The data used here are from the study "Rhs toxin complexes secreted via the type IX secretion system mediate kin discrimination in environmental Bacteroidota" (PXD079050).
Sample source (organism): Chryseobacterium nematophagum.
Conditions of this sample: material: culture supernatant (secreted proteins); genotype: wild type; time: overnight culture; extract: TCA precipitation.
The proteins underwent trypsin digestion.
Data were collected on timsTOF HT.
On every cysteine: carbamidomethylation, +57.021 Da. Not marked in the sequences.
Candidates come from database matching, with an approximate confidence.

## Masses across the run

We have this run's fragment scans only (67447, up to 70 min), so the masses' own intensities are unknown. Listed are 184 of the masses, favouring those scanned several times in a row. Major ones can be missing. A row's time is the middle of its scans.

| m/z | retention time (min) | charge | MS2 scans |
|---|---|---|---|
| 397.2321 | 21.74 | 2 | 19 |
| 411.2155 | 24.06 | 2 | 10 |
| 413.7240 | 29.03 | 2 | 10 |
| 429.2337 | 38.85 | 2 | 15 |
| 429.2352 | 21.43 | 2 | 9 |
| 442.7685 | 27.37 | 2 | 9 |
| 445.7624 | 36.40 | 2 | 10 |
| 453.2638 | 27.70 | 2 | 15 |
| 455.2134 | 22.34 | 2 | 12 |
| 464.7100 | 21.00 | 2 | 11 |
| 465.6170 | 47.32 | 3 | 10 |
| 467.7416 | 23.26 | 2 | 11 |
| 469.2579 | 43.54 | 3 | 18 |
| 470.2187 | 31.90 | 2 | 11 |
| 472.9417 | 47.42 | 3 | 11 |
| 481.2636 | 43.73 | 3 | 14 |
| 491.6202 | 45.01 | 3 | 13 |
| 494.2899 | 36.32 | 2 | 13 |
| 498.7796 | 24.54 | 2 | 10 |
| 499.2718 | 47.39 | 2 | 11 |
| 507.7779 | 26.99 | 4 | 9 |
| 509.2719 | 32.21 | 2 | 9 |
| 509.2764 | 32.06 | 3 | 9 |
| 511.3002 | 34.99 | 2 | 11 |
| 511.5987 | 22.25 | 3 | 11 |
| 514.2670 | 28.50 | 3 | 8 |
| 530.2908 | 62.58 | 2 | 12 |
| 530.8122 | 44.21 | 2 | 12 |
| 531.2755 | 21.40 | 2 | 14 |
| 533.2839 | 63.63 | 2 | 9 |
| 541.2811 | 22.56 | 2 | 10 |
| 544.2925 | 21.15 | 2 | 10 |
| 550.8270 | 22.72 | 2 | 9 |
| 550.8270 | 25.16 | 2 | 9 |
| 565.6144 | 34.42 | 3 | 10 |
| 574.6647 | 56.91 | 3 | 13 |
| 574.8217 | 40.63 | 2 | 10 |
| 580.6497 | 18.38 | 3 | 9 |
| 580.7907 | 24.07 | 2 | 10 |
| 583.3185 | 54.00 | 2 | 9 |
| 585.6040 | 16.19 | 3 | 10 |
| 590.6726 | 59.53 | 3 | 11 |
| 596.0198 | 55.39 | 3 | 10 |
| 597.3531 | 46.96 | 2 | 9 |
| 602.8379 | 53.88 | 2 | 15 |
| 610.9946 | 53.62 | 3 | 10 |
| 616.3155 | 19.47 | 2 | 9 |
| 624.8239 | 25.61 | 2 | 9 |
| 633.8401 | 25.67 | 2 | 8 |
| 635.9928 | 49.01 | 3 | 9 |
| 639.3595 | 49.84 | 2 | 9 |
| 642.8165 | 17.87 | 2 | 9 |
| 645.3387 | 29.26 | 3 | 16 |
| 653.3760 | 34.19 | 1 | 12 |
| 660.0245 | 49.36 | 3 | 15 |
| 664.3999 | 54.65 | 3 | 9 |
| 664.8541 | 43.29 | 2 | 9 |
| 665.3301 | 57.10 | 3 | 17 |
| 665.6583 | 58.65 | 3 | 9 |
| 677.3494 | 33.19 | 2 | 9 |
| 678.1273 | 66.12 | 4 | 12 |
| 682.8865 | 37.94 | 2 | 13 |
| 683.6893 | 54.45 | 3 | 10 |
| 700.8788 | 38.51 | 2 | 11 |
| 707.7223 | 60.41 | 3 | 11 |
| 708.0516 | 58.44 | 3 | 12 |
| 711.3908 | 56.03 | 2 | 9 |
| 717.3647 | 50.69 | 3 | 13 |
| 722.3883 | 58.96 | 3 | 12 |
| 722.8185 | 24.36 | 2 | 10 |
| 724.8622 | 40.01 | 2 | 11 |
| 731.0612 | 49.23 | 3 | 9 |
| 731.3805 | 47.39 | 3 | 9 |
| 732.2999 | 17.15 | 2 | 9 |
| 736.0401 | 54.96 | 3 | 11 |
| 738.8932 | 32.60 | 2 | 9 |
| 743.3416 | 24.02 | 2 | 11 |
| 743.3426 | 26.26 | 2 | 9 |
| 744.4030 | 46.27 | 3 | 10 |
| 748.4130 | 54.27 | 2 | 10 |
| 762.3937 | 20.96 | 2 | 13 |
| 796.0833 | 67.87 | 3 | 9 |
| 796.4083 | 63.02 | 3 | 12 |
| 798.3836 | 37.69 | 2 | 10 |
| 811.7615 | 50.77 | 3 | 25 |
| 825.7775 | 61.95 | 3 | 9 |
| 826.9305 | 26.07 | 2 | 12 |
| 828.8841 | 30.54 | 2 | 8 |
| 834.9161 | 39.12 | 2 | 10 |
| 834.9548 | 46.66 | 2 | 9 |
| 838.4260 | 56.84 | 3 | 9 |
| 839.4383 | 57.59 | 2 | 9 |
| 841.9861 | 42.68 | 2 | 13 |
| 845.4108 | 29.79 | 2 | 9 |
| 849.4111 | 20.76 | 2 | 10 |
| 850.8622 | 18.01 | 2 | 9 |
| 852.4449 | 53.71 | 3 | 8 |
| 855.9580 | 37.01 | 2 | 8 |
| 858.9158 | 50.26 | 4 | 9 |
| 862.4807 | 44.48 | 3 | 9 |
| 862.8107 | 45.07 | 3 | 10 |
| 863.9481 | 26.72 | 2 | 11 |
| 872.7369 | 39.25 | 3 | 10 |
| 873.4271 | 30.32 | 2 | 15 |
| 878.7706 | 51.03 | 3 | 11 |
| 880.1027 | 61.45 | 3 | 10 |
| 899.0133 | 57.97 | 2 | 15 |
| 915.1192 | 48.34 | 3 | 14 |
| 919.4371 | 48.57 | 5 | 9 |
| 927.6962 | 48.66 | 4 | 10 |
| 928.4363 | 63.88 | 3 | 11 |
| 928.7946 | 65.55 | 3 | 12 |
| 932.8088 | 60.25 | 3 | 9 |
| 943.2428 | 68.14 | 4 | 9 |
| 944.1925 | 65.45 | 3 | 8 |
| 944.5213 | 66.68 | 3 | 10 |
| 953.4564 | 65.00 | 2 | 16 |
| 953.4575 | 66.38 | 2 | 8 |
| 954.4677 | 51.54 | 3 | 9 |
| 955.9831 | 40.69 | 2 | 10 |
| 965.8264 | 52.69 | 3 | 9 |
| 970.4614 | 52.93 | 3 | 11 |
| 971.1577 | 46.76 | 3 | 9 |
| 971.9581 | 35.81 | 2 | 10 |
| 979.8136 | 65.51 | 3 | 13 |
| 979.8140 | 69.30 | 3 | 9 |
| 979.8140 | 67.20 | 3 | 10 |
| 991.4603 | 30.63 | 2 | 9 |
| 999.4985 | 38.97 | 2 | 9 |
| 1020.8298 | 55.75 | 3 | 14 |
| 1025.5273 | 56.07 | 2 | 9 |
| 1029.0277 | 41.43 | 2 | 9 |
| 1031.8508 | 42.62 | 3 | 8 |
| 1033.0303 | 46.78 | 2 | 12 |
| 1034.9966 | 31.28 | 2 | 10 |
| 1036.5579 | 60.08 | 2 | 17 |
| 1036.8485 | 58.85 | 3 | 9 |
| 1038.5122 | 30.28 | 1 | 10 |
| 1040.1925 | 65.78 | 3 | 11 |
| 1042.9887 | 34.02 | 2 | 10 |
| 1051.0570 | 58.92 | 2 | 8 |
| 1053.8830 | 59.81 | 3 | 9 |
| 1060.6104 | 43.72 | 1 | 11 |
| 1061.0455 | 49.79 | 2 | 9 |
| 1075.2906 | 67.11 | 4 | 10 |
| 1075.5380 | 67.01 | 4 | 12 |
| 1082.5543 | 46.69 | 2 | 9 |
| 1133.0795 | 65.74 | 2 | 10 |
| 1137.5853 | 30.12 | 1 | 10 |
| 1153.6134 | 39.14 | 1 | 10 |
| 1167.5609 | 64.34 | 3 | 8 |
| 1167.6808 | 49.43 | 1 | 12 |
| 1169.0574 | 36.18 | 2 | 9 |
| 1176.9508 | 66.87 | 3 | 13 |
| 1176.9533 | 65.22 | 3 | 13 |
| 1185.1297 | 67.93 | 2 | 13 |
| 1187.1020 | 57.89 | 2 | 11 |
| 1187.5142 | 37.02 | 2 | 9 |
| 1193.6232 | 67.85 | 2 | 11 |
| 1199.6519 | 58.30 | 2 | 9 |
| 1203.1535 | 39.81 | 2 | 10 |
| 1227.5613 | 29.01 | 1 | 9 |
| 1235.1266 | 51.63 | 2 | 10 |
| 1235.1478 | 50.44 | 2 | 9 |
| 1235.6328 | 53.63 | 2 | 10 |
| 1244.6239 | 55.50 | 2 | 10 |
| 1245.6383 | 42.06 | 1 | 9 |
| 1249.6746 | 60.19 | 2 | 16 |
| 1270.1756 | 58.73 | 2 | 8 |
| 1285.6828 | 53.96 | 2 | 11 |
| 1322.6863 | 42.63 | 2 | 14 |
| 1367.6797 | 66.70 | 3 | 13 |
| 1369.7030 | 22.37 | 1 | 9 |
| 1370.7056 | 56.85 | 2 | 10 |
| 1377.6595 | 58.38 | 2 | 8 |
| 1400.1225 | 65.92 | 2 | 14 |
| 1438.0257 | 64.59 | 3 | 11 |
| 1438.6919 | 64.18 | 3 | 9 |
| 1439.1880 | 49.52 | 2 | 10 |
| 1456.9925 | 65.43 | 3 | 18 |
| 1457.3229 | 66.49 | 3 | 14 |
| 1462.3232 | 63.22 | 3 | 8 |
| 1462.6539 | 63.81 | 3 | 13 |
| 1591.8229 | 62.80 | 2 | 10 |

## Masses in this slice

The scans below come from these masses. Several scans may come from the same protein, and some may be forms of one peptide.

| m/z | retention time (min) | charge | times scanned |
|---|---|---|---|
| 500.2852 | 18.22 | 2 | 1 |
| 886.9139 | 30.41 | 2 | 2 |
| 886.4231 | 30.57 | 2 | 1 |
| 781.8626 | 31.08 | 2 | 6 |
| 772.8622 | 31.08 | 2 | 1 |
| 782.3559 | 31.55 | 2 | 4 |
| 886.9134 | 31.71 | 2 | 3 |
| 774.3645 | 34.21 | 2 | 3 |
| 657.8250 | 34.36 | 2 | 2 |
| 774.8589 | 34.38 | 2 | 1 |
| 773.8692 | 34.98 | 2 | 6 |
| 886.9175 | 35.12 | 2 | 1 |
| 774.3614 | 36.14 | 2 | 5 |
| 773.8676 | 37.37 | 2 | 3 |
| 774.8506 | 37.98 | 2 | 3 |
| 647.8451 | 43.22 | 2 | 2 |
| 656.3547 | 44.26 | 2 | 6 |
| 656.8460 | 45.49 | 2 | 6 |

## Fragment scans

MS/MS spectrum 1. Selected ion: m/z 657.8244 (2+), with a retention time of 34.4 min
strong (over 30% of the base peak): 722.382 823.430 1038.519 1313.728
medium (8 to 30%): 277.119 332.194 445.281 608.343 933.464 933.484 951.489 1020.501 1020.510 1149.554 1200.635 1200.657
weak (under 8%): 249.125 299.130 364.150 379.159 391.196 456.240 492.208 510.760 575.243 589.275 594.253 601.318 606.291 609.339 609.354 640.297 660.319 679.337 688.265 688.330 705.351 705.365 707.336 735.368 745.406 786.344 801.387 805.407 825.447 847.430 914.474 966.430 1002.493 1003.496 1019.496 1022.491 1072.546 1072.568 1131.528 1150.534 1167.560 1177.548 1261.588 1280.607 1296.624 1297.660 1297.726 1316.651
Ion assignments: y3+ (332.19) | y4+ (445.28) | y5+ (608.34) | y6+ (722.38) | y7+ (823.43) | y8+ (951.49) | y9+ (1038.52) | y10+ (1167.56) | b2+ (277.12) | b3+ (364.15) | b4+ (492.21) | y6-NH3+ (705.35) | y8-H2O+ (933.48) | y9-H2O+ (1020.51) | y9-H2O++ (510.76) | y10-H2O+ (1149.55) | b5-H2O+ (575.24) | a2+ (249.13) | int(TNY) (379.16) | int(NYL) (391.20)
Best candidate: FESQTNYLNAK [confident, 99%]
Protein: Uncharacterized protein (D1632_05035, A0A3M7LFH3)

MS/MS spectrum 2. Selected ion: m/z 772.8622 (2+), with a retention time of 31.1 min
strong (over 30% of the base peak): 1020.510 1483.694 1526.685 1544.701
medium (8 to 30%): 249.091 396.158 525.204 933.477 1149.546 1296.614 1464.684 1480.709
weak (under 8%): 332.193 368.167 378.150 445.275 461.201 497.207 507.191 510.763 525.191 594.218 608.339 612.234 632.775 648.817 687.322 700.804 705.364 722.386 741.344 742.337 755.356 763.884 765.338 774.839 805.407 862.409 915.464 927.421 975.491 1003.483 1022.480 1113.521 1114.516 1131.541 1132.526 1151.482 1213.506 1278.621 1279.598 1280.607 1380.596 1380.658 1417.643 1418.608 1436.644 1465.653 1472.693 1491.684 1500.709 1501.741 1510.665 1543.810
Against scan 1, the neutral mass is about 230.08 Da heavier. Shared peaks include scan 1's y3+, y4+, y5+ and y6+.
Ion assignments: y3+ (332.19) | y4+ (445.28) | y5+ (608.34) | y6+ (722.39) | y7+ (805.41) | y8+ (933.48) | y9+ (1020.51) | y9++ (510.76) | y10+ (1149.55) | y11+ (1296.61) | y11++ (648.82) | b2+ (249.09) | b3+ (396.16) | b4+ (525.20) | b5+ (612.23) | b10+ (1213.51) | y6-NH3+ (705.36) | y8-H2O+ (915.46) | y9-NH3+ (1003.48) | y10-H2O+ (1131.54) | y10-NH3+ (1132.53) | y11-H2O+ (1278.62) | y11-NH3+ (1279.60) | y12-NH3+ (1380.66) | b3-H2O+ (378.15) | b4-CH4SO+ (461.20) | b4-H2O+ (507.19) | b5-H2O+ (594.22) | b12-H2O+ (1380.60) | a3+ (368.17) | a4+ (497.21) | p+ (1544.70) | y11-NH3+ isotope (1280.61)
Best candidate: M[Oxidation]TFESQT[Dehydrated]NYLNAK [fairly confident, 90%]
Protein: Uncharacterized protein (D1632_05035, A0A3M7LFH3)

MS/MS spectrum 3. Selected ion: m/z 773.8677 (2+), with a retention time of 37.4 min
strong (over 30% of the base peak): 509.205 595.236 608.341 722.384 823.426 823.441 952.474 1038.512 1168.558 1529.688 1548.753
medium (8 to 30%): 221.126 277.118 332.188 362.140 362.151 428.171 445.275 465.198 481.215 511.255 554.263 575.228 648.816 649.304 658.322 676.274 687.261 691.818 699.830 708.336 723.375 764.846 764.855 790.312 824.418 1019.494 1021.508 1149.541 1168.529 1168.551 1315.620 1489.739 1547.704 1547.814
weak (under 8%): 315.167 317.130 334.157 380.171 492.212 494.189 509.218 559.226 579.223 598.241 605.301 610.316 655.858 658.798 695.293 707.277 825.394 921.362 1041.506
Relative to scan 1, this peptide measures about 232.09 Da heavier. Shared peaks include scan 1's y3+, y4+, y5+, y6+, y7+ and y9+. Shifted by that mass: that scan's b2+ to 509.21 (b4+ here).
Ion assignments: y3+ (332.19) | y4+ (445.28) | y5+ (608.34) | y6+ (722.38) | y7+ (823.43) | y9+ (1038.51) | y12++ (708.34) | b3+ (380.17) | b4+ (509.21) | y3-NH3+ (315.17) | y9-NH3+ (1021.51) | y9-NH3++ (511.26) | y10-H2O+ (1149.54) | y11-H2O++ (648.82) | y11-NH3++ (649.30) | y12-NH3++ (699.83) | b3-H2O+ (362.15) | b6-NH3+ (707.28) | b8-H2O+ (921.36) | p-H2O++ (764.86) | int(FE) (277.12) | int(TFES) (465.20)
Best candidate: MTFESQTNYLNAK [confident, 99%]
Protein: Uncharacterized protein (D1632_05035, A0A3M7LFH3)

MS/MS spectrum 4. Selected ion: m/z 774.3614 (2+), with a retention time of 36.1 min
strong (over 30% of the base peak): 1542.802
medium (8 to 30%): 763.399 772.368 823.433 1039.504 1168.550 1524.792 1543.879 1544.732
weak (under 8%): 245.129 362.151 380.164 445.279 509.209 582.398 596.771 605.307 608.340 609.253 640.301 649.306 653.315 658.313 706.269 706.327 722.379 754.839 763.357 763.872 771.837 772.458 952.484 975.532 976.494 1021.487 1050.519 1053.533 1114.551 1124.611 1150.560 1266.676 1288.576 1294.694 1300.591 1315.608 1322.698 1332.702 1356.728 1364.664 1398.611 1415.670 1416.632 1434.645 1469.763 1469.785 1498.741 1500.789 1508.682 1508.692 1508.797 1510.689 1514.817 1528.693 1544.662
Against scan 3, this peptide measures about 0.99 Da heavier. The peaks in common include that scan's b3+, b4+, y4+, y5+, y6+ and y7+. Moved by the same mass: that scan's y9+ to 1039.50.
Ion assignments: y4+ (445.28) | y5+ (608.34) | y6+ (722.38) | y7+ (823.43) | y8+ (952.48) | y9+ (1039.50) | y10+ (1168.55) | y11+ (1315.61) | y11++ (658.31) | b3+ (380.16) | b4+ (509.21) | y9-H2O+ (1021.49) | y10-H2O+ (1150.56) | y11-H2O++ (649.31) | b3-H2O+ (362.15)
Best candidate: MTFESQ[Deamidated]TNYLNAK [confident, 99%]
Protein: Uncharacterized protein (D1632_05035, A0A3M7LFH3)

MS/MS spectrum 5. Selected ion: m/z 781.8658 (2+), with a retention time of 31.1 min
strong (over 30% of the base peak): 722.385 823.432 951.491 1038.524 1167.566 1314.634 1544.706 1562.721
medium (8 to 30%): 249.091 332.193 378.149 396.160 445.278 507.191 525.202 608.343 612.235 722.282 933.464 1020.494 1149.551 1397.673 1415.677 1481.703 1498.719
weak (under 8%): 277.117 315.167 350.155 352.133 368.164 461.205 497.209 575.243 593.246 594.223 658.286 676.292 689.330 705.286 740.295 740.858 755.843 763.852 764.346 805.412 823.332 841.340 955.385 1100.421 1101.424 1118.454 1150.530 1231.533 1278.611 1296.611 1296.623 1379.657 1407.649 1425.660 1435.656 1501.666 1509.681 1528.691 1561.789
Against scan 3, the neutral mass is about 16.00 Da heavier. Recurring here: scan 3's y3+, y4+, y5+, y6+, y7+ and y9+. Shifted by that mass: that scan's b3+ to 396.16, b4+ to 525.20.
Ion assignments: y3+ (332.19) | y4+ (445.28) | y5+ (608.34) | y6+ (722.39) | y7+ (823.43) | y8+ (951.49) | y9+ (1038.52) | y10+ (1167.57) | y11+ (1314.63) | y12+ (1415.68) | b2+ (249.09) | b3+ (396.16) | b4+ (525.20) | b5+ (612.24) | b6+ (740.30) | b7+ (841.34) | b8+ (955.39) | b9+ (1118.45) | b10+ (1231.53) | y3-NH3+ (315.17) | y10-H2O+ (1149.55) | y10-NH3+ (1150.53) | y11-H2O+ (1296.62) | y12-H2O+ (1397.67) | b3-H2O+ (378.15) | b4-CH4SO+ (461.21) | b4-H2O+ (507.19) | b5-H2O+ (594.22) | b6-CH4SO+ (676.29) | b6-H2O+ (722.28) | b7-H2O+ (823.33) | b9-NH3+ (1101.42) | a3+ (368.16) | a4+ (497.21) | p+ (1562.72) | int(FE) (277.12)
Best candidate: M[Oxidation]TFESQTNYLNAK [confident, 99%]
Protein: Uncharacterized protein (D1632_05035, A0A3M7LFH3)

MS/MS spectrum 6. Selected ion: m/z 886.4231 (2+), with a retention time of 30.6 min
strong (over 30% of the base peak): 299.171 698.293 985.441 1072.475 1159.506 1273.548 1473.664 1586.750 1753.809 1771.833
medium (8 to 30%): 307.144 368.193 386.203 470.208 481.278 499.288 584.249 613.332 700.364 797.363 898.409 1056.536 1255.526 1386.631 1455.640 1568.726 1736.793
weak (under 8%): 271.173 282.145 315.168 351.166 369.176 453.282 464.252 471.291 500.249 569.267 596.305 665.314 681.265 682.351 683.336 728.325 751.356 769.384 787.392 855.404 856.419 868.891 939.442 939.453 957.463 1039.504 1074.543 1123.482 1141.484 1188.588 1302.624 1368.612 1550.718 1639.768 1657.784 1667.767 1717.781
Ion assignments: y2+ (307.14) | y3+ (470.21) | y4+ (584.25) | y5+ (698.29) | y6+ (797.36) | y7+ (898.41) | y8+ (985.44) | y9+ (1072.48) | y10+ (1159.51) | y11+ (1273.55) | y12+ (1386.63) | y13+ (1473.66) | y14+ (1586.75) | y15+ (1657.78) | b3+ (299.17) | b4+ (386.20) | b5+ (499.29) | b6+ (613.33) | b7+ (700.36) | b8+ (787.39) | b11+ (1074.54) | b12+ (1188.59) | b13+ (1302.62) | y5-NH3+ (681.27) | y10-H2O+ (1141.48) | y11-H2O+ (1255.53) | y12-H2O+ (1368.61) | y13-H2O++ (728.33) | y14-H2O+ (1568.73) | y15-H2O+ (1639.77) | b3-NH3+ (282.15) | b4-H2O+ (368.19) | b4-NH3+ (369.18) | b5-H2O+ (481.28) | b6-NH3+ (596.31) | b7-H2O+ (682.35) | b7-NH3+ (683.34) | b8-H2O+ (769.38) | b9-H2O+ (856.42) | b10-H2O+ (957.46) | b11-H2O+ (1056.54) | a3+ (271.17) | a5+ (471.29) | p+ (1771.83) | int(SLN) (315.17)
Best candidate: NAISLNSSSTVNNYCK [confident, 99%]
Protein: Uncharacterized protein (D1632_05035, A0A3M7LFH3)

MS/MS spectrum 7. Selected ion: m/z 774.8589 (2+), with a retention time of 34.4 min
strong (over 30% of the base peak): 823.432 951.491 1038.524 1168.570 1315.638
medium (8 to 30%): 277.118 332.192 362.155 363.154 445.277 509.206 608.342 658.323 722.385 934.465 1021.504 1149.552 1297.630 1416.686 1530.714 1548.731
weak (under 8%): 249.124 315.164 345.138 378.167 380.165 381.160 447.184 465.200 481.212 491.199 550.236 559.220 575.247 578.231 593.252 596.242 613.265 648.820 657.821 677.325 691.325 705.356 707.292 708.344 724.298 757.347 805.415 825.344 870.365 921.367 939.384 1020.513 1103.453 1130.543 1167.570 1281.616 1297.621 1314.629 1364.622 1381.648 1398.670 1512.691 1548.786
Ion assignments: y3+ (332.19) | y4+ (445.28) | y5+ (608.34) | y10+ (1168.57) | y11+ (1315.64) | y11++ (658.32) | y12+ (1416.69) | b3+ (380.17) | b4+ (509.21) | b5+ (596.24) | b6+ (724.30) | b7+ (825.34) | b9+ (1103.45) | y3-NH3+ (315.16) | y8-H2O+ (934.47) | y9-H2O+ (1021.50) | y11-H2O+ (1297.62) | y12-H2O+ (1398.67) | b3-H2O+ (362.16) | b4-H2O+ (491.20) | b5-H2O+ (578.23) | a4+ (481.21) | int(TFE) (378.17) | int(TFES) (465.20)
Best candidate: MTFESQTN[Deamidated]YLNAK as its M+1 isotope [tentative, 45%]
Protein: Uncharacterized protein (D1632_05035, A0A3M7LFH3), if the peptide is right

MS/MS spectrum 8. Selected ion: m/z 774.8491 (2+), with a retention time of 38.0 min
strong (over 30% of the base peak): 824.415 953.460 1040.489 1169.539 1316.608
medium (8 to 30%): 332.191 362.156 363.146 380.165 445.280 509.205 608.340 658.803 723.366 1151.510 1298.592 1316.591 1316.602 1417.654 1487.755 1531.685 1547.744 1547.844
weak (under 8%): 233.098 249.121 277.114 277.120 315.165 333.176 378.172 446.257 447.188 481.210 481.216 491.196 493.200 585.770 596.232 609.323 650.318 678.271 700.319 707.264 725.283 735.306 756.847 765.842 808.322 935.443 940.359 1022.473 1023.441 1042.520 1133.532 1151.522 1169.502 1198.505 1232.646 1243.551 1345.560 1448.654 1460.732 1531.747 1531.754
Against scan 4, this peptide measures about 0.98 Da heavier. Recurring here: scan 4's b3+, b4+, y4+ and y5+. Moved by the same mass: scan 4's y6+ to 723.37, y7+ to 824.42, y8+ to 953.46, y9+ to 1040.49, y10+ to 1169.54.
Ion assignments: y3+ (332.19) | y4+ (445.28) | y5+ (608.34) | y6+ (723.37) | y7+ (824.42) | y8+ (953.46) | y9+ (1040.49) | y10+ (1169.54) | y11+ (1316.60) | y11++ (658.80) | y12+ (1417.65) | b2+ (233.10) | b3+ (380.17) | b4+ (509.21) | b5+ (596.23) | b6+ (725.28) | y3-NH3+ (315.17) | y8-H2O+ (935.44) | y9-H2O+ (1022.47) | y10-H2O+ (1151.52) | y11-H2O+ (1298.59) | y12-H2O++ (700.32) | b3-H2O+ (362.16) | b4-H2O+ (491.20) | b6-H2O+ (707.26) | b7-H2O+ (808.32) | a4+ (481.21) | p-H2O++ (765.84) | int(FE) (277.12)
Best candidate: MTFESQ[Deamidated]TN[Deamidated]YLNAK [leaning, 70%]; alternatively MTFESQ[Deamidated]TNYLN[Deamidated]AK [doubtful, 25%]
Protein: Uncharacterized protein (D1632_05035, A0A3M7LFH3)

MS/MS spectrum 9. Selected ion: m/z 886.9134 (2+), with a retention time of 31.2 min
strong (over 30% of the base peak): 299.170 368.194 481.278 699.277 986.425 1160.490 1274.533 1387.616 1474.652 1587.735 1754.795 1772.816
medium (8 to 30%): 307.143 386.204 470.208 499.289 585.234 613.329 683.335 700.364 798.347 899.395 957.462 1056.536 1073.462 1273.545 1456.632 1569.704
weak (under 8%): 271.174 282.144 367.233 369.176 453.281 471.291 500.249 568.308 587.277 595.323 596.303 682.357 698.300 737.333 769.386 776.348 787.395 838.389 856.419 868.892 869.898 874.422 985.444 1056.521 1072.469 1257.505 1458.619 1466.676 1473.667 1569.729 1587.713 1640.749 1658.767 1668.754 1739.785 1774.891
Against scan 6, the neutral mass is about 0.98 Da heavier. Shared peaks include that scan's b3+, b4+, b5+, b6+, b7+, b8+, y2+ and y3+. Moved by the same mass: that scan's y4+ to 585.23, y5+ to 699.28, y6+ to 798.35, y7+ to 899.40, y8+ to 986.43.
Ion assignments: y2+ (307.14) | y3+ (470.21) | y4+ (585.23) | y5+ (699.28) | y6+ (798.35) | y7+ (899.40) | y8+ (986.43) | y9+ (1073.46) | y10+ (1160.49) | y11+ (1274.53) | y12+ (1387.62) | y13+ (1474.65) | y14+ (1587.74) | y15+ (1658.77) | b3+ (299.17) | b4+ (386.20) | b5+ (499.29) | b6+ (613.33) | b7+ (700.36) | b8+ (787.40) | b9+ (874.42) | b14+ (1466.68) | y11-NH3+ (1257.51) | y13-H2O+ (1456.63) | y14-H2O+ (1569.73) | y15-H2O+ (1640.75) | b3-NH3+ (282.14) | b4-H2O+ (368.19) | b4-NH3+ (369.18) | b5-H2O+ (481.28) | b6-H2O+ (595.32) | b6-NH3+ (596.30) | b7-H2O+ (682.36) | b7-NH3+ (683.34) | b8-H2O+ (769.39) | b9-H2O+ (856.42) | b10-H2O+ (957.46) | b11-H2O+ (1056.54) | a3+ (271.17) | a5+ (471.29) | p+ (1772.82)
Best candidate: NAISLNSSSTVNN[Deamidated]YCK [fairly confident, 95%]
Protein: Uncharacterized protein (D1632_05035, A0A3M7LFH3)

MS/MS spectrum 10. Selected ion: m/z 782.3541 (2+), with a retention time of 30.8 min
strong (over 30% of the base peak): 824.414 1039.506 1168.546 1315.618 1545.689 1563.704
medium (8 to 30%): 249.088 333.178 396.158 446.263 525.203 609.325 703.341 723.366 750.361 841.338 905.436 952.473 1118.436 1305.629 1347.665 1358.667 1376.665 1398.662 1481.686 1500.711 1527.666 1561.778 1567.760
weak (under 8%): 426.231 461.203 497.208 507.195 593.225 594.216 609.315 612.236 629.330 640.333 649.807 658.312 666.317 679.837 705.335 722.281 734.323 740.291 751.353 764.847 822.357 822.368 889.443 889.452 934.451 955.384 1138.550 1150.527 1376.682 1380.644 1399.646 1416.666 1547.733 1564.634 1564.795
Compared with scan 5, this peptide measures about 0.98 Da heavier. The peaks in common include that scan's b2+, b3+, b4+, b5+, b6+, b7+, b8+ and b9+. Moved by the same mass: scan 5's y3+ to 333.18, y4+ to 446.26, y5+ to 609.33, y6+ to 723.37, y7+ to 824.41.
Ion assignments: y3+ (333.18) | y4+ (446.26) | y5+ (609.33) | y6+ (723.37) | y7+ (824.41) | y8+ (952.47) | y9+ (1039.51) | y10+ (1168.55) | y11+ (1315.62) | y11++ (658.31) | y12+ (1416.67) | b2+ (249.09) | b3+ (396.16) | b4+ (525.20) | b5+ (612.24) | b6+ (740.29) | b7+ (841.34) | b8+ (955.38) | b9+ (1118.44) | y10-H2O+ (1150.53) | y11-NH3++ (649.81) | y12-H2O+ (1398.66) | y12-NH3+ (1399.65) | b4-CH4SO+ (461.20) | b4-H2O+ (507.20) | b5-H2O+ (594.22) | b6-H2O+ (722.28) | a4+ (497.21) | p+ (1563.70)
Best candidate: M[Oxidation]TFESQTNYLN[Deamidated]AK [fairly confident, 95%]
Protein: Uncharacterized protein (D1632_05035, A0A3M7LFH3)

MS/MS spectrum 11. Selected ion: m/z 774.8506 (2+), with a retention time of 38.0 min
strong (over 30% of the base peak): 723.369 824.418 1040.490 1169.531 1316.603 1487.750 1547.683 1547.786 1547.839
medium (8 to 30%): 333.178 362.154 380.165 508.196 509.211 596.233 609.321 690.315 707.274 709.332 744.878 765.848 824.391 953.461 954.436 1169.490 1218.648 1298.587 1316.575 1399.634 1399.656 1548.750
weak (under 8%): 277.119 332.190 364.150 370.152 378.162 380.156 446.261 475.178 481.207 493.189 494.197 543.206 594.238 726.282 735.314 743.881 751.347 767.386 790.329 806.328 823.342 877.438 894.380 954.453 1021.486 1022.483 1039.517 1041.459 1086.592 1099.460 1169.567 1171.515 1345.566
Relative to scan 4, this peptide measures about 0.98 Da heavier. Shared peaks include that scan's b3+ and b4+. Shifted by that mass: that scan's y4+ to 446.26, y5+ to 609.32, y6+ to 723.37, y7+ to 824.42, y8+ to 953.46.
Ion assignments: y3+ (333.18) | y4+ (446.26) | y5+ (609.32) | y6+ (723.37) | y7+ (824.42) | y8+ (953.46) | y9+ (1040.49) | y10+ (1169.53) | y11+ (1316.60) | y12++ (709.33) | b3+ (380.17) | b4+ (509.21) | b5+ (596.23) | y9-H2O+ (1022.48) | y11-H2O+ (1298.59) | y12-H2O+ (1399.63) | b3-H2O+ (362.15) | b6-H2O+ (707.27) | p-H2O++ (765.85) | int(FE) (277.12) | int(FES) (364.15)
Best candidate: MTFESQ[Deamidated]TNYLN[Deamidated]AK [confident, 99%]
Protein: Uncharacterized protein (D1632_05035, A0A3M7LFH3)

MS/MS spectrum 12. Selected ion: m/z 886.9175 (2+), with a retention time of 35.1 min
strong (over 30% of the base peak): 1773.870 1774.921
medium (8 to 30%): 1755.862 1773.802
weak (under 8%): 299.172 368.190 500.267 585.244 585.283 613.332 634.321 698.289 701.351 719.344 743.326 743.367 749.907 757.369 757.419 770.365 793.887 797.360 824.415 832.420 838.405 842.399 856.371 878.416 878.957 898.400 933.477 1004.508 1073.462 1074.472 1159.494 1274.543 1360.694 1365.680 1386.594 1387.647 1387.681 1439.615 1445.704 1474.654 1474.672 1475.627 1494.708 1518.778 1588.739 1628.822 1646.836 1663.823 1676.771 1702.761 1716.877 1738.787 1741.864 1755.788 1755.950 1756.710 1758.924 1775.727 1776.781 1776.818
The same precursor as scan 9, but 4 min later. A modification may sit on another residue here, which would move the fragments between the two sites. Recurring here: scan 9's b3+, y11+ and y13+.
Ion assignments: y5+ (698.29) | y6+ (797.36) | y7+ (898.40) | y10+ (1159.49) | y11+ (1274.54) | y13+ (1474.65) | b3+ (299.17) | b7+ (701.35) | b4-H2O+ (368.19) | b8-H2O+ (770.37)
Best candidate: NAISLN[Deamidated]SSSTVNNYCK [leaning, 80%]
Protein: Uncharacterized protein (D1632_05035, A0A3M7LFH3), if the peptide is right

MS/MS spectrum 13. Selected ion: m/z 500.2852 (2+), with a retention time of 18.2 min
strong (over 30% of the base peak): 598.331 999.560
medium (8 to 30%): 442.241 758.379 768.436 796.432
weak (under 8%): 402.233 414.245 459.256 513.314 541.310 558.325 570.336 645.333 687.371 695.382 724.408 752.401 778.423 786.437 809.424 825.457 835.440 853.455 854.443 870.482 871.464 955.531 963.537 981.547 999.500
Ion assignments: y4+ (402.23) | y5+ (459.26) | y6+ (558.33) | y7+ (687.37) | y8+ (786.44) | b4+ (442.24) | b5+ (541.31) | b6+ (598.33) | b7+ (695.38) | b8+ (796.43) | b9+ (853.46) | b8-H2O+ (778.42) | b9-H2O+ (835.44) | a4+ (414.25) | a5+ (513.31) | a6+ (570.34) | a8+ (768.44) | a9+ (825.46) | p+ (999.56)
Best candidate: GRVEVGPTGK [confident, 99%]
Protein: Uncharacterized protein (D1632_05035, A0A3M7LFH3)

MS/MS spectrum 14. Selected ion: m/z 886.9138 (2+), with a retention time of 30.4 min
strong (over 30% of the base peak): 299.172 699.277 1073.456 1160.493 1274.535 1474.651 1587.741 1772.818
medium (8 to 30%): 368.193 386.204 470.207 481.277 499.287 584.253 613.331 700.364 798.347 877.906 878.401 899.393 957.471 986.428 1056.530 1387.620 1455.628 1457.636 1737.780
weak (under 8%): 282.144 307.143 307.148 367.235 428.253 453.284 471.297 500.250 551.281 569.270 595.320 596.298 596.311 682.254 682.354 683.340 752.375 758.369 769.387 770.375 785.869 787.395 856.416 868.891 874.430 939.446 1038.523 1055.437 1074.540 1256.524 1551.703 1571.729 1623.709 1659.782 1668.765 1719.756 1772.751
Same precursor as scan 9. A modification may sit on another residue here, which would move the fragments between the two sites. Shared peaks include that scan's y7+, y8+, y9+, y10+, y11+, y12+, y13+ and y14+.
Ion assignments: y2+ (307.14) | y3+ (470.21) | y4+ (584.25) | y5+ (699.28) | y6+ (798.35) | y7+ (899.39) | y8+ (986.43) | y9+ (1073.46) | y10+ (1160.49) | y11+ (1274.54) | y12+ (1387.62) | y13+ (1474.65) | y14+ (1587.74) | b3+ (299.17) | b4+ (386.20) | b5+ (499.29) | b6+ (613.33) | b7+ (700.36) | b8+ (787.40) | b9+ (874.43) | b11+ (1074.54) | y5-NH3+ (682.25) | y11-H2O+ (1256.52) | y13-NH3+ (1457.64) | b3-NH3+ (282.14) | b4-H2O+ (368.19) | b5-H2O+ (481.28) | b6-H2O+ (595.32) | b7-H2O+ (682.35) | b7-NH3+ (683.34) | b8-H2O+ (769.39) | b8-NH3+ (770.38) | b9-H2O+ (856.42) | b10-H2O+ (957.47) | b11-H2O+ (1056.53) | a5+ (471.30) | p-H2O++ (877.91) | p-NH3++ (878.40) | p+ (1772.82) | int(ISLN) (428.25)
Best candidate: NAISLNSSSTVN[Deamidated]NYCK [fairly confident, 90%]; alternatively NAISLNSSSTVNN[Deamidated]YCK [doubtful, 10%]
Protein: Uncharacterized protein (D1632_05035, A0A3M7LFH3)

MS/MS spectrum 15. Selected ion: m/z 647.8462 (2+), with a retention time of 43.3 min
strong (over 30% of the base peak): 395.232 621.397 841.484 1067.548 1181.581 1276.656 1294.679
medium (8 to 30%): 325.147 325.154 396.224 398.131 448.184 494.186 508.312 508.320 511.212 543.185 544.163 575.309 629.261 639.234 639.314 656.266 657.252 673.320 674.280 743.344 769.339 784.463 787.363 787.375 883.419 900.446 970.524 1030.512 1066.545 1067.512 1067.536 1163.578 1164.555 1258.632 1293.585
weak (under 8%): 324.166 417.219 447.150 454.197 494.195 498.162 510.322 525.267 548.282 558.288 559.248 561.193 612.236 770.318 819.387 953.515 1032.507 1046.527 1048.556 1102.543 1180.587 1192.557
Ion assignments: y3+ (395.23) | y4+ (508.31) | y5+ (621.40) | y6+ (784.46) | y7+ (841.48) | y8+ (970.52) | y10+ (1181.58) | b3+ (325.15) | b4+ (454.20) | b5+ (511.21) | b6+ (674.28) | b7+ (787.36) | b8+ (900.45) | y9-H2O+ (1066.55) | y9-NH3+ (1067.54) | y10-H2O+ (1163.58) | y10-NH3+ (1164.56) | b5-NH3+ (494.19) | b6-H2O+ (656.27) | b6-NH3+ (657.25) | b8-NH3+ (883.42) | int(N[Ammonia-loss]NEG) (398.13)
Best candidate: LN[Ammonia-loss]NEGYLIFTK [doubtful, 25%]; alternatively LNN[Ammonia-loss]EGYLIFTK [doubtful, 15%]
Protein: Uncharacterized protein (D1632_05035, A0A3M7LFH3), if the peptide is right

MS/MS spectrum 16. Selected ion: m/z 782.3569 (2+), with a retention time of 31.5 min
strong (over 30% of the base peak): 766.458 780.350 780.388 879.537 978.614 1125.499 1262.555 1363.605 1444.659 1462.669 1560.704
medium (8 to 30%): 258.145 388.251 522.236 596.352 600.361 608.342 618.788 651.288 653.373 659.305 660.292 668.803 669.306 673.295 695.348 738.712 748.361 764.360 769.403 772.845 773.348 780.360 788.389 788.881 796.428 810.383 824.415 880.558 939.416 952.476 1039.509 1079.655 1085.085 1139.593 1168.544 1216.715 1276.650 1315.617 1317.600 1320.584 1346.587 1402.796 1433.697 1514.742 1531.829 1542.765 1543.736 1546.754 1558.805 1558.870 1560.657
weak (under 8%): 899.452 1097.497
Same precursor as scan 10. A modification may sit on another residue here, which would move the fragments between the two sites. The peaks in common include scan 10's y7+, y8+, y9+, y10+ and y11+.
Ion assignments: y5+ (608.34) | y7+ (824.42) | y8+ (952.48) | y9+ (1039.51) | y10+ (1168.54) | y11+ (1315.62) | p-H2O++ (773.35)
Best candidate: M[Oxidation]TFESQTN[Deamidated]YLNAK [leaning, 80%]
Protein: Uncharacterized protein (D1632_05035, A0A3M7LFH3), if the peptide is right

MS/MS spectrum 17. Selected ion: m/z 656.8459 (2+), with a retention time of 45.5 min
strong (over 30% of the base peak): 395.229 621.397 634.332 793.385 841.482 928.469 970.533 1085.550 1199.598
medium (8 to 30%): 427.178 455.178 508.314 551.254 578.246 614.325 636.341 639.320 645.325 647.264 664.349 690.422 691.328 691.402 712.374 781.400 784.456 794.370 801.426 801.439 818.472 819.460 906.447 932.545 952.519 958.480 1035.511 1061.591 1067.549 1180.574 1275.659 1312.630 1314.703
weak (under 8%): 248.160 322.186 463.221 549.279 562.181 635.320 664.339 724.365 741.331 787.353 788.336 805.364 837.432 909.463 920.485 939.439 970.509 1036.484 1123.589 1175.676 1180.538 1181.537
Ion assignments: y2+ (248.16) | y3+ (395.23) | y4+ (508.31) | y5+ (621.40) | y6+ (784.46) | y7+ (841.48) | y8+ (970.53) | y9+ (1085.55) | y10+ (1199.60) | b7+ (805.36) | y8-H2O+ (952.52) | y9-H2O+ (1067.55) | b4-NH3+ (455.18) | b7-H2O+ (787.35) | b7-NH3+ (788.34) | int(EGYL) (463.22)
Best candidate: LNN[Deamidated]EGYLIFTK [fairly confident, 90%]; alternatively LN[Deamidated]NEGYLIFTK [doubtful, 10%]
Protein: Uncharacterized protein (D1632_05035, A0A3M7LFH3)

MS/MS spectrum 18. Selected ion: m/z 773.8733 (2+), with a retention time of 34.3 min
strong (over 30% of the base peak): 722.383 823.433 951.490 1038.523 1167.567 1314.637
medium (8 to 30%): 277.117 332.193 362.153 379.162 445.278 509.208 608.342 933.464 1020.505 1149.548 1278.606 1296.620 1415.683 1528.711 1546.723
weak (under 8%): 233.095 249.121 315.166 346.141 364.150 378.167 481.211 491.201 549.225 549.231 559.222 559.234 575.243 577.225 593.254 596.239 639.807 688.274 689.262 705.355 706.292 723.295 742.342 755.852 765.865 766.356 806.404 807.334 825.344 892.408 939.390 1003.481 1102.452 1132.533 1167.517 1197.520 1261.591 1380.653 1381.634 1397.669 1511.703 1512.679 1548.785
The same precursor as scan 3, but 3 min earlier. Shared peaks include scan 3's b4+, y3+, y4+, y5+, y6+, y7+ and y9+.
Ion assignments: y3+ (332.19) | y4+ (445.28) | y5+ (608.34) | y6+ (722.38) | y7+ (823.43) | y8+ (951.49) | y9+ (1038.52) | y10+ (1167.57) | y11+ (1314.64) | y12+ (1415.68) | b2+ (233.10) | b4+ (509.21) | b5+ (596.24) | b7+ (825.34) | b8+ (939.39) | b9+ (1102.45) | y3-NH3+ (315.17) | y6-NH3+ (705.36) | y7-NH3+ (806.40) | y9-H2O+ (1020.51) | y10-H2O+ (1149.55) | y11-H2O+ (1296.62) | y12-H2O+ (1397.67) | b3-H2O+ (362.15) | b4-H2O+ (491.20) | b6-H2O+ (706.29) | b7-H2O+ (807.33) | b10-H2O+ (1197.52) | a4+ (481.21) | p+ (1546.72) | int(TF) (249.12) | int(FE) (277.12) | int(FES-H2O) (346.14) | int(FES) (364.15) | int(TFE) (378.17) | int(TNY) (379.16)
Best candidate: MTFESQTNYLNAK [confident, 99%]
Protein: Uncharacterized protein (D1632_05035, A0A3M7LFH3)

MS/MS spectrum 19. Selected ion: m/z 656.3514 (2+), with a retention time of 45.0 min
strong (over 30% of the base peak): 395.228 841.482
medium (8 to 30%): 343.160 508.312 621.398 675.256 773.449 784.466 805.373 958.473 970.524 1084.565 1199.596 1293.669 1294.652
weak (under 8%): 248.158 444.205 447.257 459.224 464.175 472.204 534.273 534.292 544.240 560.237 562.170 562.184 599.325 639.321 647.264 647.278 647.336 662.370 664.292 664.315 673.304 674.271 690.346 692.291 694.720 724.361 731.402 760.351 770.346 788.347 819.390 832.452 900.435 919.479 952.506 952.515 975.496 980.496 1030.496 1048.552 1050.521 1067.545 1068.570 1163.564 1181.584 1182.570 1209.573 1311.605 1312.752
Compared with scan 17, the neutral mass is about 0.99 Da lighter. The peaks in common include that scan's y2+, y3+, y4+, y5+, y6+, y7+ and y8+. Moved by the same mass: scan 17's y9+ to 1084.57.
Ion assignments: y2+ (248.16) | y3+ (395.23) | y4+ (508.31) | y5+ (621.40) | y6+ (784.47) | y7+ (841.48) | y8+ (970.52) | y9+ (1084.57) | y8-H2O+ (952.52) | y9-NH3+ (1067.55) | y9-NH3++ (534.27) | y10-NH3+ (1181.58) | b6-NH3+ (674.27) | b8-NH3+ (900.44) | p-H2O++ (647.34) | int(GYLI) (447.26) | int(NEGY) (464.18)
Best candidate: LNNEGYLIFTK [confident, 99%]
Protein: Uncharacterized protein (D1632_05035, A0A3M7LFH3)

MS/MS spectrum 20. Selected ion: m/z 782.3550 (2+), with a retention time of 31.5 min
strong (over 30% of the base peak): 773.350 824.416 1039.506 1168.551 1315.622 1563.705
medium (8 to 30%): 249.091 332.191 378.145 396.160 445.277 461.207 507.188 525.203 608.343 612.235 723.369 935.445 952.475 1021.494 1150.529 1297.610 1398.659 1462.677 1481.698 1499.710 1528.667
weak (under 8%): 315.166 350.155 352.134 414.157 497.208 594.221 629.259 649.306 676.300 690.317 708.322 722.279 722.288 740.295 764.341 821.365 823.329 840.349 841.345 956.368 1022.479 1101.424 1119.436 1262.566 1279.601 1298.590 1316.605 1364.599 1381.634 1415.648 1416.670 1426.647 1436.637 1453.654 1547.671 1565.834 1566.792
The same precursor as scan 10. A modification may sit on another residue here, which would move the fragments between the two sites. The peaks in common include that scan's b7+, y6+, y7+, y8+, y9+, y10+, y11+ and y12+.
Ion assignments: y3+ (332.19) | y4+ (445.28) | y5+ (608.34) | y6+ (723.37) | y7+ (824.42) | y8+ (952.48) | y9+ (1039.51) | y10+ (1168.55) | y11+ (1315.62) | y12+ (1416.67) | b2+ (249.09) | b3+ (396.16) | b4+ (525.20) | b5+ (612.24) | b6+ (740.30) | b7+ (841.35) | b8+ (956.37) | b9+ (1119.44) | y3-NH3+ (315.17) | y8-NH3+ (935.45) | y9-H2O+ (1021.49) | y9-NH3+ (1022.48) | y11-H2O+ (1297.61) | y11-NH3+ (1298.59) | y11-H2O++ (649.31) | y12-H2O+ (1398.66) | b3-H2O+ (378.15) | b4-CH4SO+ (461.21) | b4-H2O+ (507.19) | b5-H2O+ (594.22) | b6-CH4SO+ (676.30) | b6-H2O+ (722.28) | b7-H2O+ (823.33) | b9-H2O+ (1101.42) | a4+ (497.21) | p-H2O++ (773.35) | p+ (1563.71)
Best candidate: M[Oxidation]TFESQTN[Deamidated]YLNAK [confident, 99%]
Protein: Uncharacterized protein (D1632_05035, A0A3M7LFH3)

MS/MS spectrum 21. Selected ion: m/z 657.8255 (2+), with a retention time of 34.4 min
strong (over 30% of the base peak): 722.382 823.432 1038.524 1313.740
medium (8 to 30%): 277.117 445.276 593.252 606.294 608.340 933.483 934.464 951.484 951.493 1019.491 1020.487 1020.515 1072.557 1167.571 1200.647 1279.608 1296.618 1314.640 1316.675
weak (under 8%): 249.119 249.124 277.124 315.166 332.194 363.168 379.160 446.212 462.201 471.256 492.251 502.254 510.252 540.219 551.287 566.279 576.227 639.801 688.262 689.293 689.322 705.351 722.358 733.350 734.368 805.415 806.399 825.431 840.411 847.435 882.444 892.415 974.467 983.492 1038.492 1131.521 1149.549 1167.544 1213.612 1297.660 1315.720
The same precursor as scan 1 and at about the same time. The peaks in common include scan 1's y3+, y4+, y5+, y6+, y7+, y8+, y9+ and y10+.
Ion assignments: y3+ (332.19) | y4+ (445.28) | y5+ (608.34) | y6+ (722.38) | y7+ (823.43) | y8+ (951.49) | y9+ (1038.52) | y10+ (1167.57) | b2+ (277.12) | b5+ (593.25) | y3-NH3+ (315.17) | y6-NH3+ (705.35) | y7-H2O+ (805.42) | y7-NH3+ (806.40) | y8-H2O+ (933.48) | y8-NH3+ (934.46) | y9-H2O+ (1020.52) | y10-H2O+ (1149.55) | b5-NH3+ (576.23) | b6-H2O+ (689.29) | a2+ (249.12) | p+ (1314.64) | int(TNY) (379.16)
Best candidate: FESQTNYLNAK [confident, 99%]
Protein: Uncharacterized protein (D1632_05035, A0A3M7LFH3)

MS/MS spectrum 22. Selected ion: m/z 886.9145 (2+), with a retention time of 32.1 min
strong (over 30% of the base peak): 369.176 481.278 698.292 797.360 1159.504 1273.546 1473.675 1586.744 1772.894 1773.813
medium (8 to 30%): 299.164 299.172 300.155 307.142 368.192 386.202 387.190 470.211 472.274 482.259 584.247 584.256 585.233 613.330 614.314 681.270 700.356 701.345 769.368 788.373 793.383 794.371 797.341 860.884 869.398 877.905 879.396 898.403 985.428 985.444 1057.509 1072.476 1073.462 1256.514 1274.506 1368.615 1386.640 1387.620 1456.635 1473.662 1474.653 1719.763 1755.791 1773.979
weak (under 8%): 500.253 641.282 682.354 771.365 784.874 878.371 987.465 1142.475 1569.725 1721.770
Ion assignments: y2+ (307.14) | y3+ (470.21) | y4+ (584.25) | y5+ (698.29) | y6+ (797.36) | y7+ (898.40) | y8+ (985.44) | y9+ (1072.48) | y10+ (1159.50) | y11+ (1273.55) | y12+ (1386.64) | y13+ (1473.66) | y14+ (1586.74) | b3+ (299.17) | b4+ (386.20) | b6+ (613.33) | b7+ (700.36) | y5-NH3+ (681.27) | y10-NH3+ (1142.48) | y11-NH3+ (1256.51) | y12-H2O+ (1368.62) | y13-NH3+ (1456.64) | y14-NH3+ (1569.73) | y14-H2O++ (784.87) | b4-H2O+ (368.19) | b4-NH3+ (369.18) | b5-H2O+ (481.28) | b5-NH3+ (482.26) | b7-H2O+ (682.35) | b11-NH3+ (1057.51) | p-NH3++ (877.91) | y13+ isotope (1474.65)
Best candidate: NAISLNSSSTVNNYCK as its M+1 isotope [leaning, 80%]
Protein: Uncharacterized protein (D1632_05035, A0A3M7LFH3), if the peptide is right

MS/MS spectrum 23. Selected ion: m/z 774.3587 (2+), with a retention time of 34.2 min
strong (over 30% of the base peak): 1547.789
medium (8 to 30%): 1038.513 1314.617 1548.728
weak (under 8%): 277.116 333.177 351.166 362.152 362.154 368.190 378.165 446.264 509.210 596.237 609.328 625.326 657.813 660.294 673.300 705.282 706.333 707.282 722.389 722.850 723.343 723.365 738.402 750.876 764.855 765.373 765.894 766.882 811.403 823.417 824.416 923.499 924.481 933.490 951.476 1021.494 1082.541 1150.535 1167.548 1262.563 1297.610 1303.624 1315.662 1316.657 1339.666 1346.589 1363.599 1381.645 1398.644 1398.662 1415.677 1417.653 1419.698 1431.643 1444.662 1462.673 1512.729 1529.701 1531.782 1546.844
Against scan 11, this peptide measures about 0.98 Da lighter. Shared peaks include that scan's b4+, b5+, y3+, y4+, y5+, y6+ and y7+.
Ion assignments: y3+ (333.18) | y4+ (446.26) | y5+ (609.33) | y6+ (723.37) | y7+ (824.42) | b4+ (509.21) | b5+ (596.24) | y6-NH3+ (706.33) | y9-H2O+ (1021.49) | y10-H2O+ (1150.54) | y11-H2O+ (1297.61) | y12-H2O+ (1398.66) | b3-H2O+ (362.15) | b6-NH3+ (707.28)
Best candidate: MTFESQTNYLN[Deamidated]AK [leaning, 65%]; alternatively MTFESQTNYLNAK as its M+1 isotope [doubtful, 20%]
Protein: Uncharacterized protein (D1632_05035, A0A3M7LFH3)

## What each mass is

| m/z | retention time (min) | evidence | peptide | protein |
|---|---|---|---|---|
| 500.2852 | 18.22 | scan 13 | GRVEVGPTGK | Uncharacterized protein (A0A3M7LFH3) |
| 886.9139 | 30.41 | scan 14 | NAISLNSSSTVN[Deamidated]NYCK (site uncertain) | Uncharacterized protein (A0A3M7LFH3) |
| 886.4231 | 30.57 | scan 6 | NAISLNSSSTVNNYCK | Uncharacterized protein (A0A3M7LFH3) |
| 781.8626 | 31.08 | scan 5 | M[Oxidation]TFESQTNYLNAK | Uncharacterized protein (A0A3M7LFH3) |
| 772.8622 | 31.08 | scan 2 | M[Oxidation]TFESQT[Dehydrated]NYLNAK | Uncharacterized protein (A0A3M7LFH3) |
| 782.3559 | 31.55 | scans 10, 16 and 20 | M[Oxidation]TFESQTN[Deamidated]YLNAK | Uncharacterized protein (A0A3M7LFH3) |
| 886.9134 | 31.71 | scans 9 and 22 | NAISLNSSSTVNN[Deamidated]YCK | Uncharacterized protein (A0A3M7LFH3) |
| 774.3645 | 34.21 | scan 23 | MTFESQTNYLN[Deamidated]AK (uncertain) | Uncharacterized protein (A0A3M7LFH3) |
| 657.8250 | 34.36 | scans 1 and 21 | FESQTNYLNAK | Uncharacterized protein (A0A3M7LFH3) |
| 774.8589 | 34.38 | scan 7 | MTFESQTN[Deamidated]YLNAK as its M+1 isotope (only a guess) | Uncharacterized protein (A0A3M7LFH3), if the peptide is right |
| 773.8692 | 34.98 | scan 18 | MTFESQTNYLNAK | Uncharacterized protein (A0A3M7LFH3) |
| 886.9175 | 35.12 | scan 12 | NAISLN[Deamidated]SSSTVNNYCK (uncertain) | Uncharacterized protein (A0A3M7LFH3), if the peptide is right |
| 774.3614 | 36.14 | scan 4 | MTFESQ[Deamidated]TNYLNAK | Uncharacterized protein (A0A3M7LFH3) |
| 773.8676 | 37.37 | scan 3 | MTFESQTNYLNAK | Uncharacterized protein (A0A3M7LFH3) |
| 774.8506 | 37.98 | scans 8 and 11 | MTFESQ[Deamidated]TNYLN[Deamidated]AK | Uncharacterized protein (A0A3M7LFH3) |
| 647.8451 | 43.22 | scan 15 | LN[Ammonia-loss]NEGYLIFTK (only a guess) | Uncharacterized protein (A0A3M7LFH3), if the peptide is right |
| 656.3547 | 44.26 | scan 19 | LNNEGYLIFTK | Uncharacterized protein (A0A3M7LFH3) |
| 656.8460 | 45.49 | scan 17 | LNN[Deamidated]EGYLIFTK (site uncertain) | Uncharacterized protein (A0A3M7LFH3) |

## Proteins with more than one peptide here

- Scans 1, 2, 3, 4, 5, 6, 8, 9, 10, 11, 13, 14, 17, 18, 19, 20, 21 and 23: 5 peptides of Uncharacterized protein (D1632_05035, A0A3M7LFH3). These scans cover residues 201-210 and 252-291 of its 733 residues. Scans 7, 12, 15, 16 and 22 may belong here too.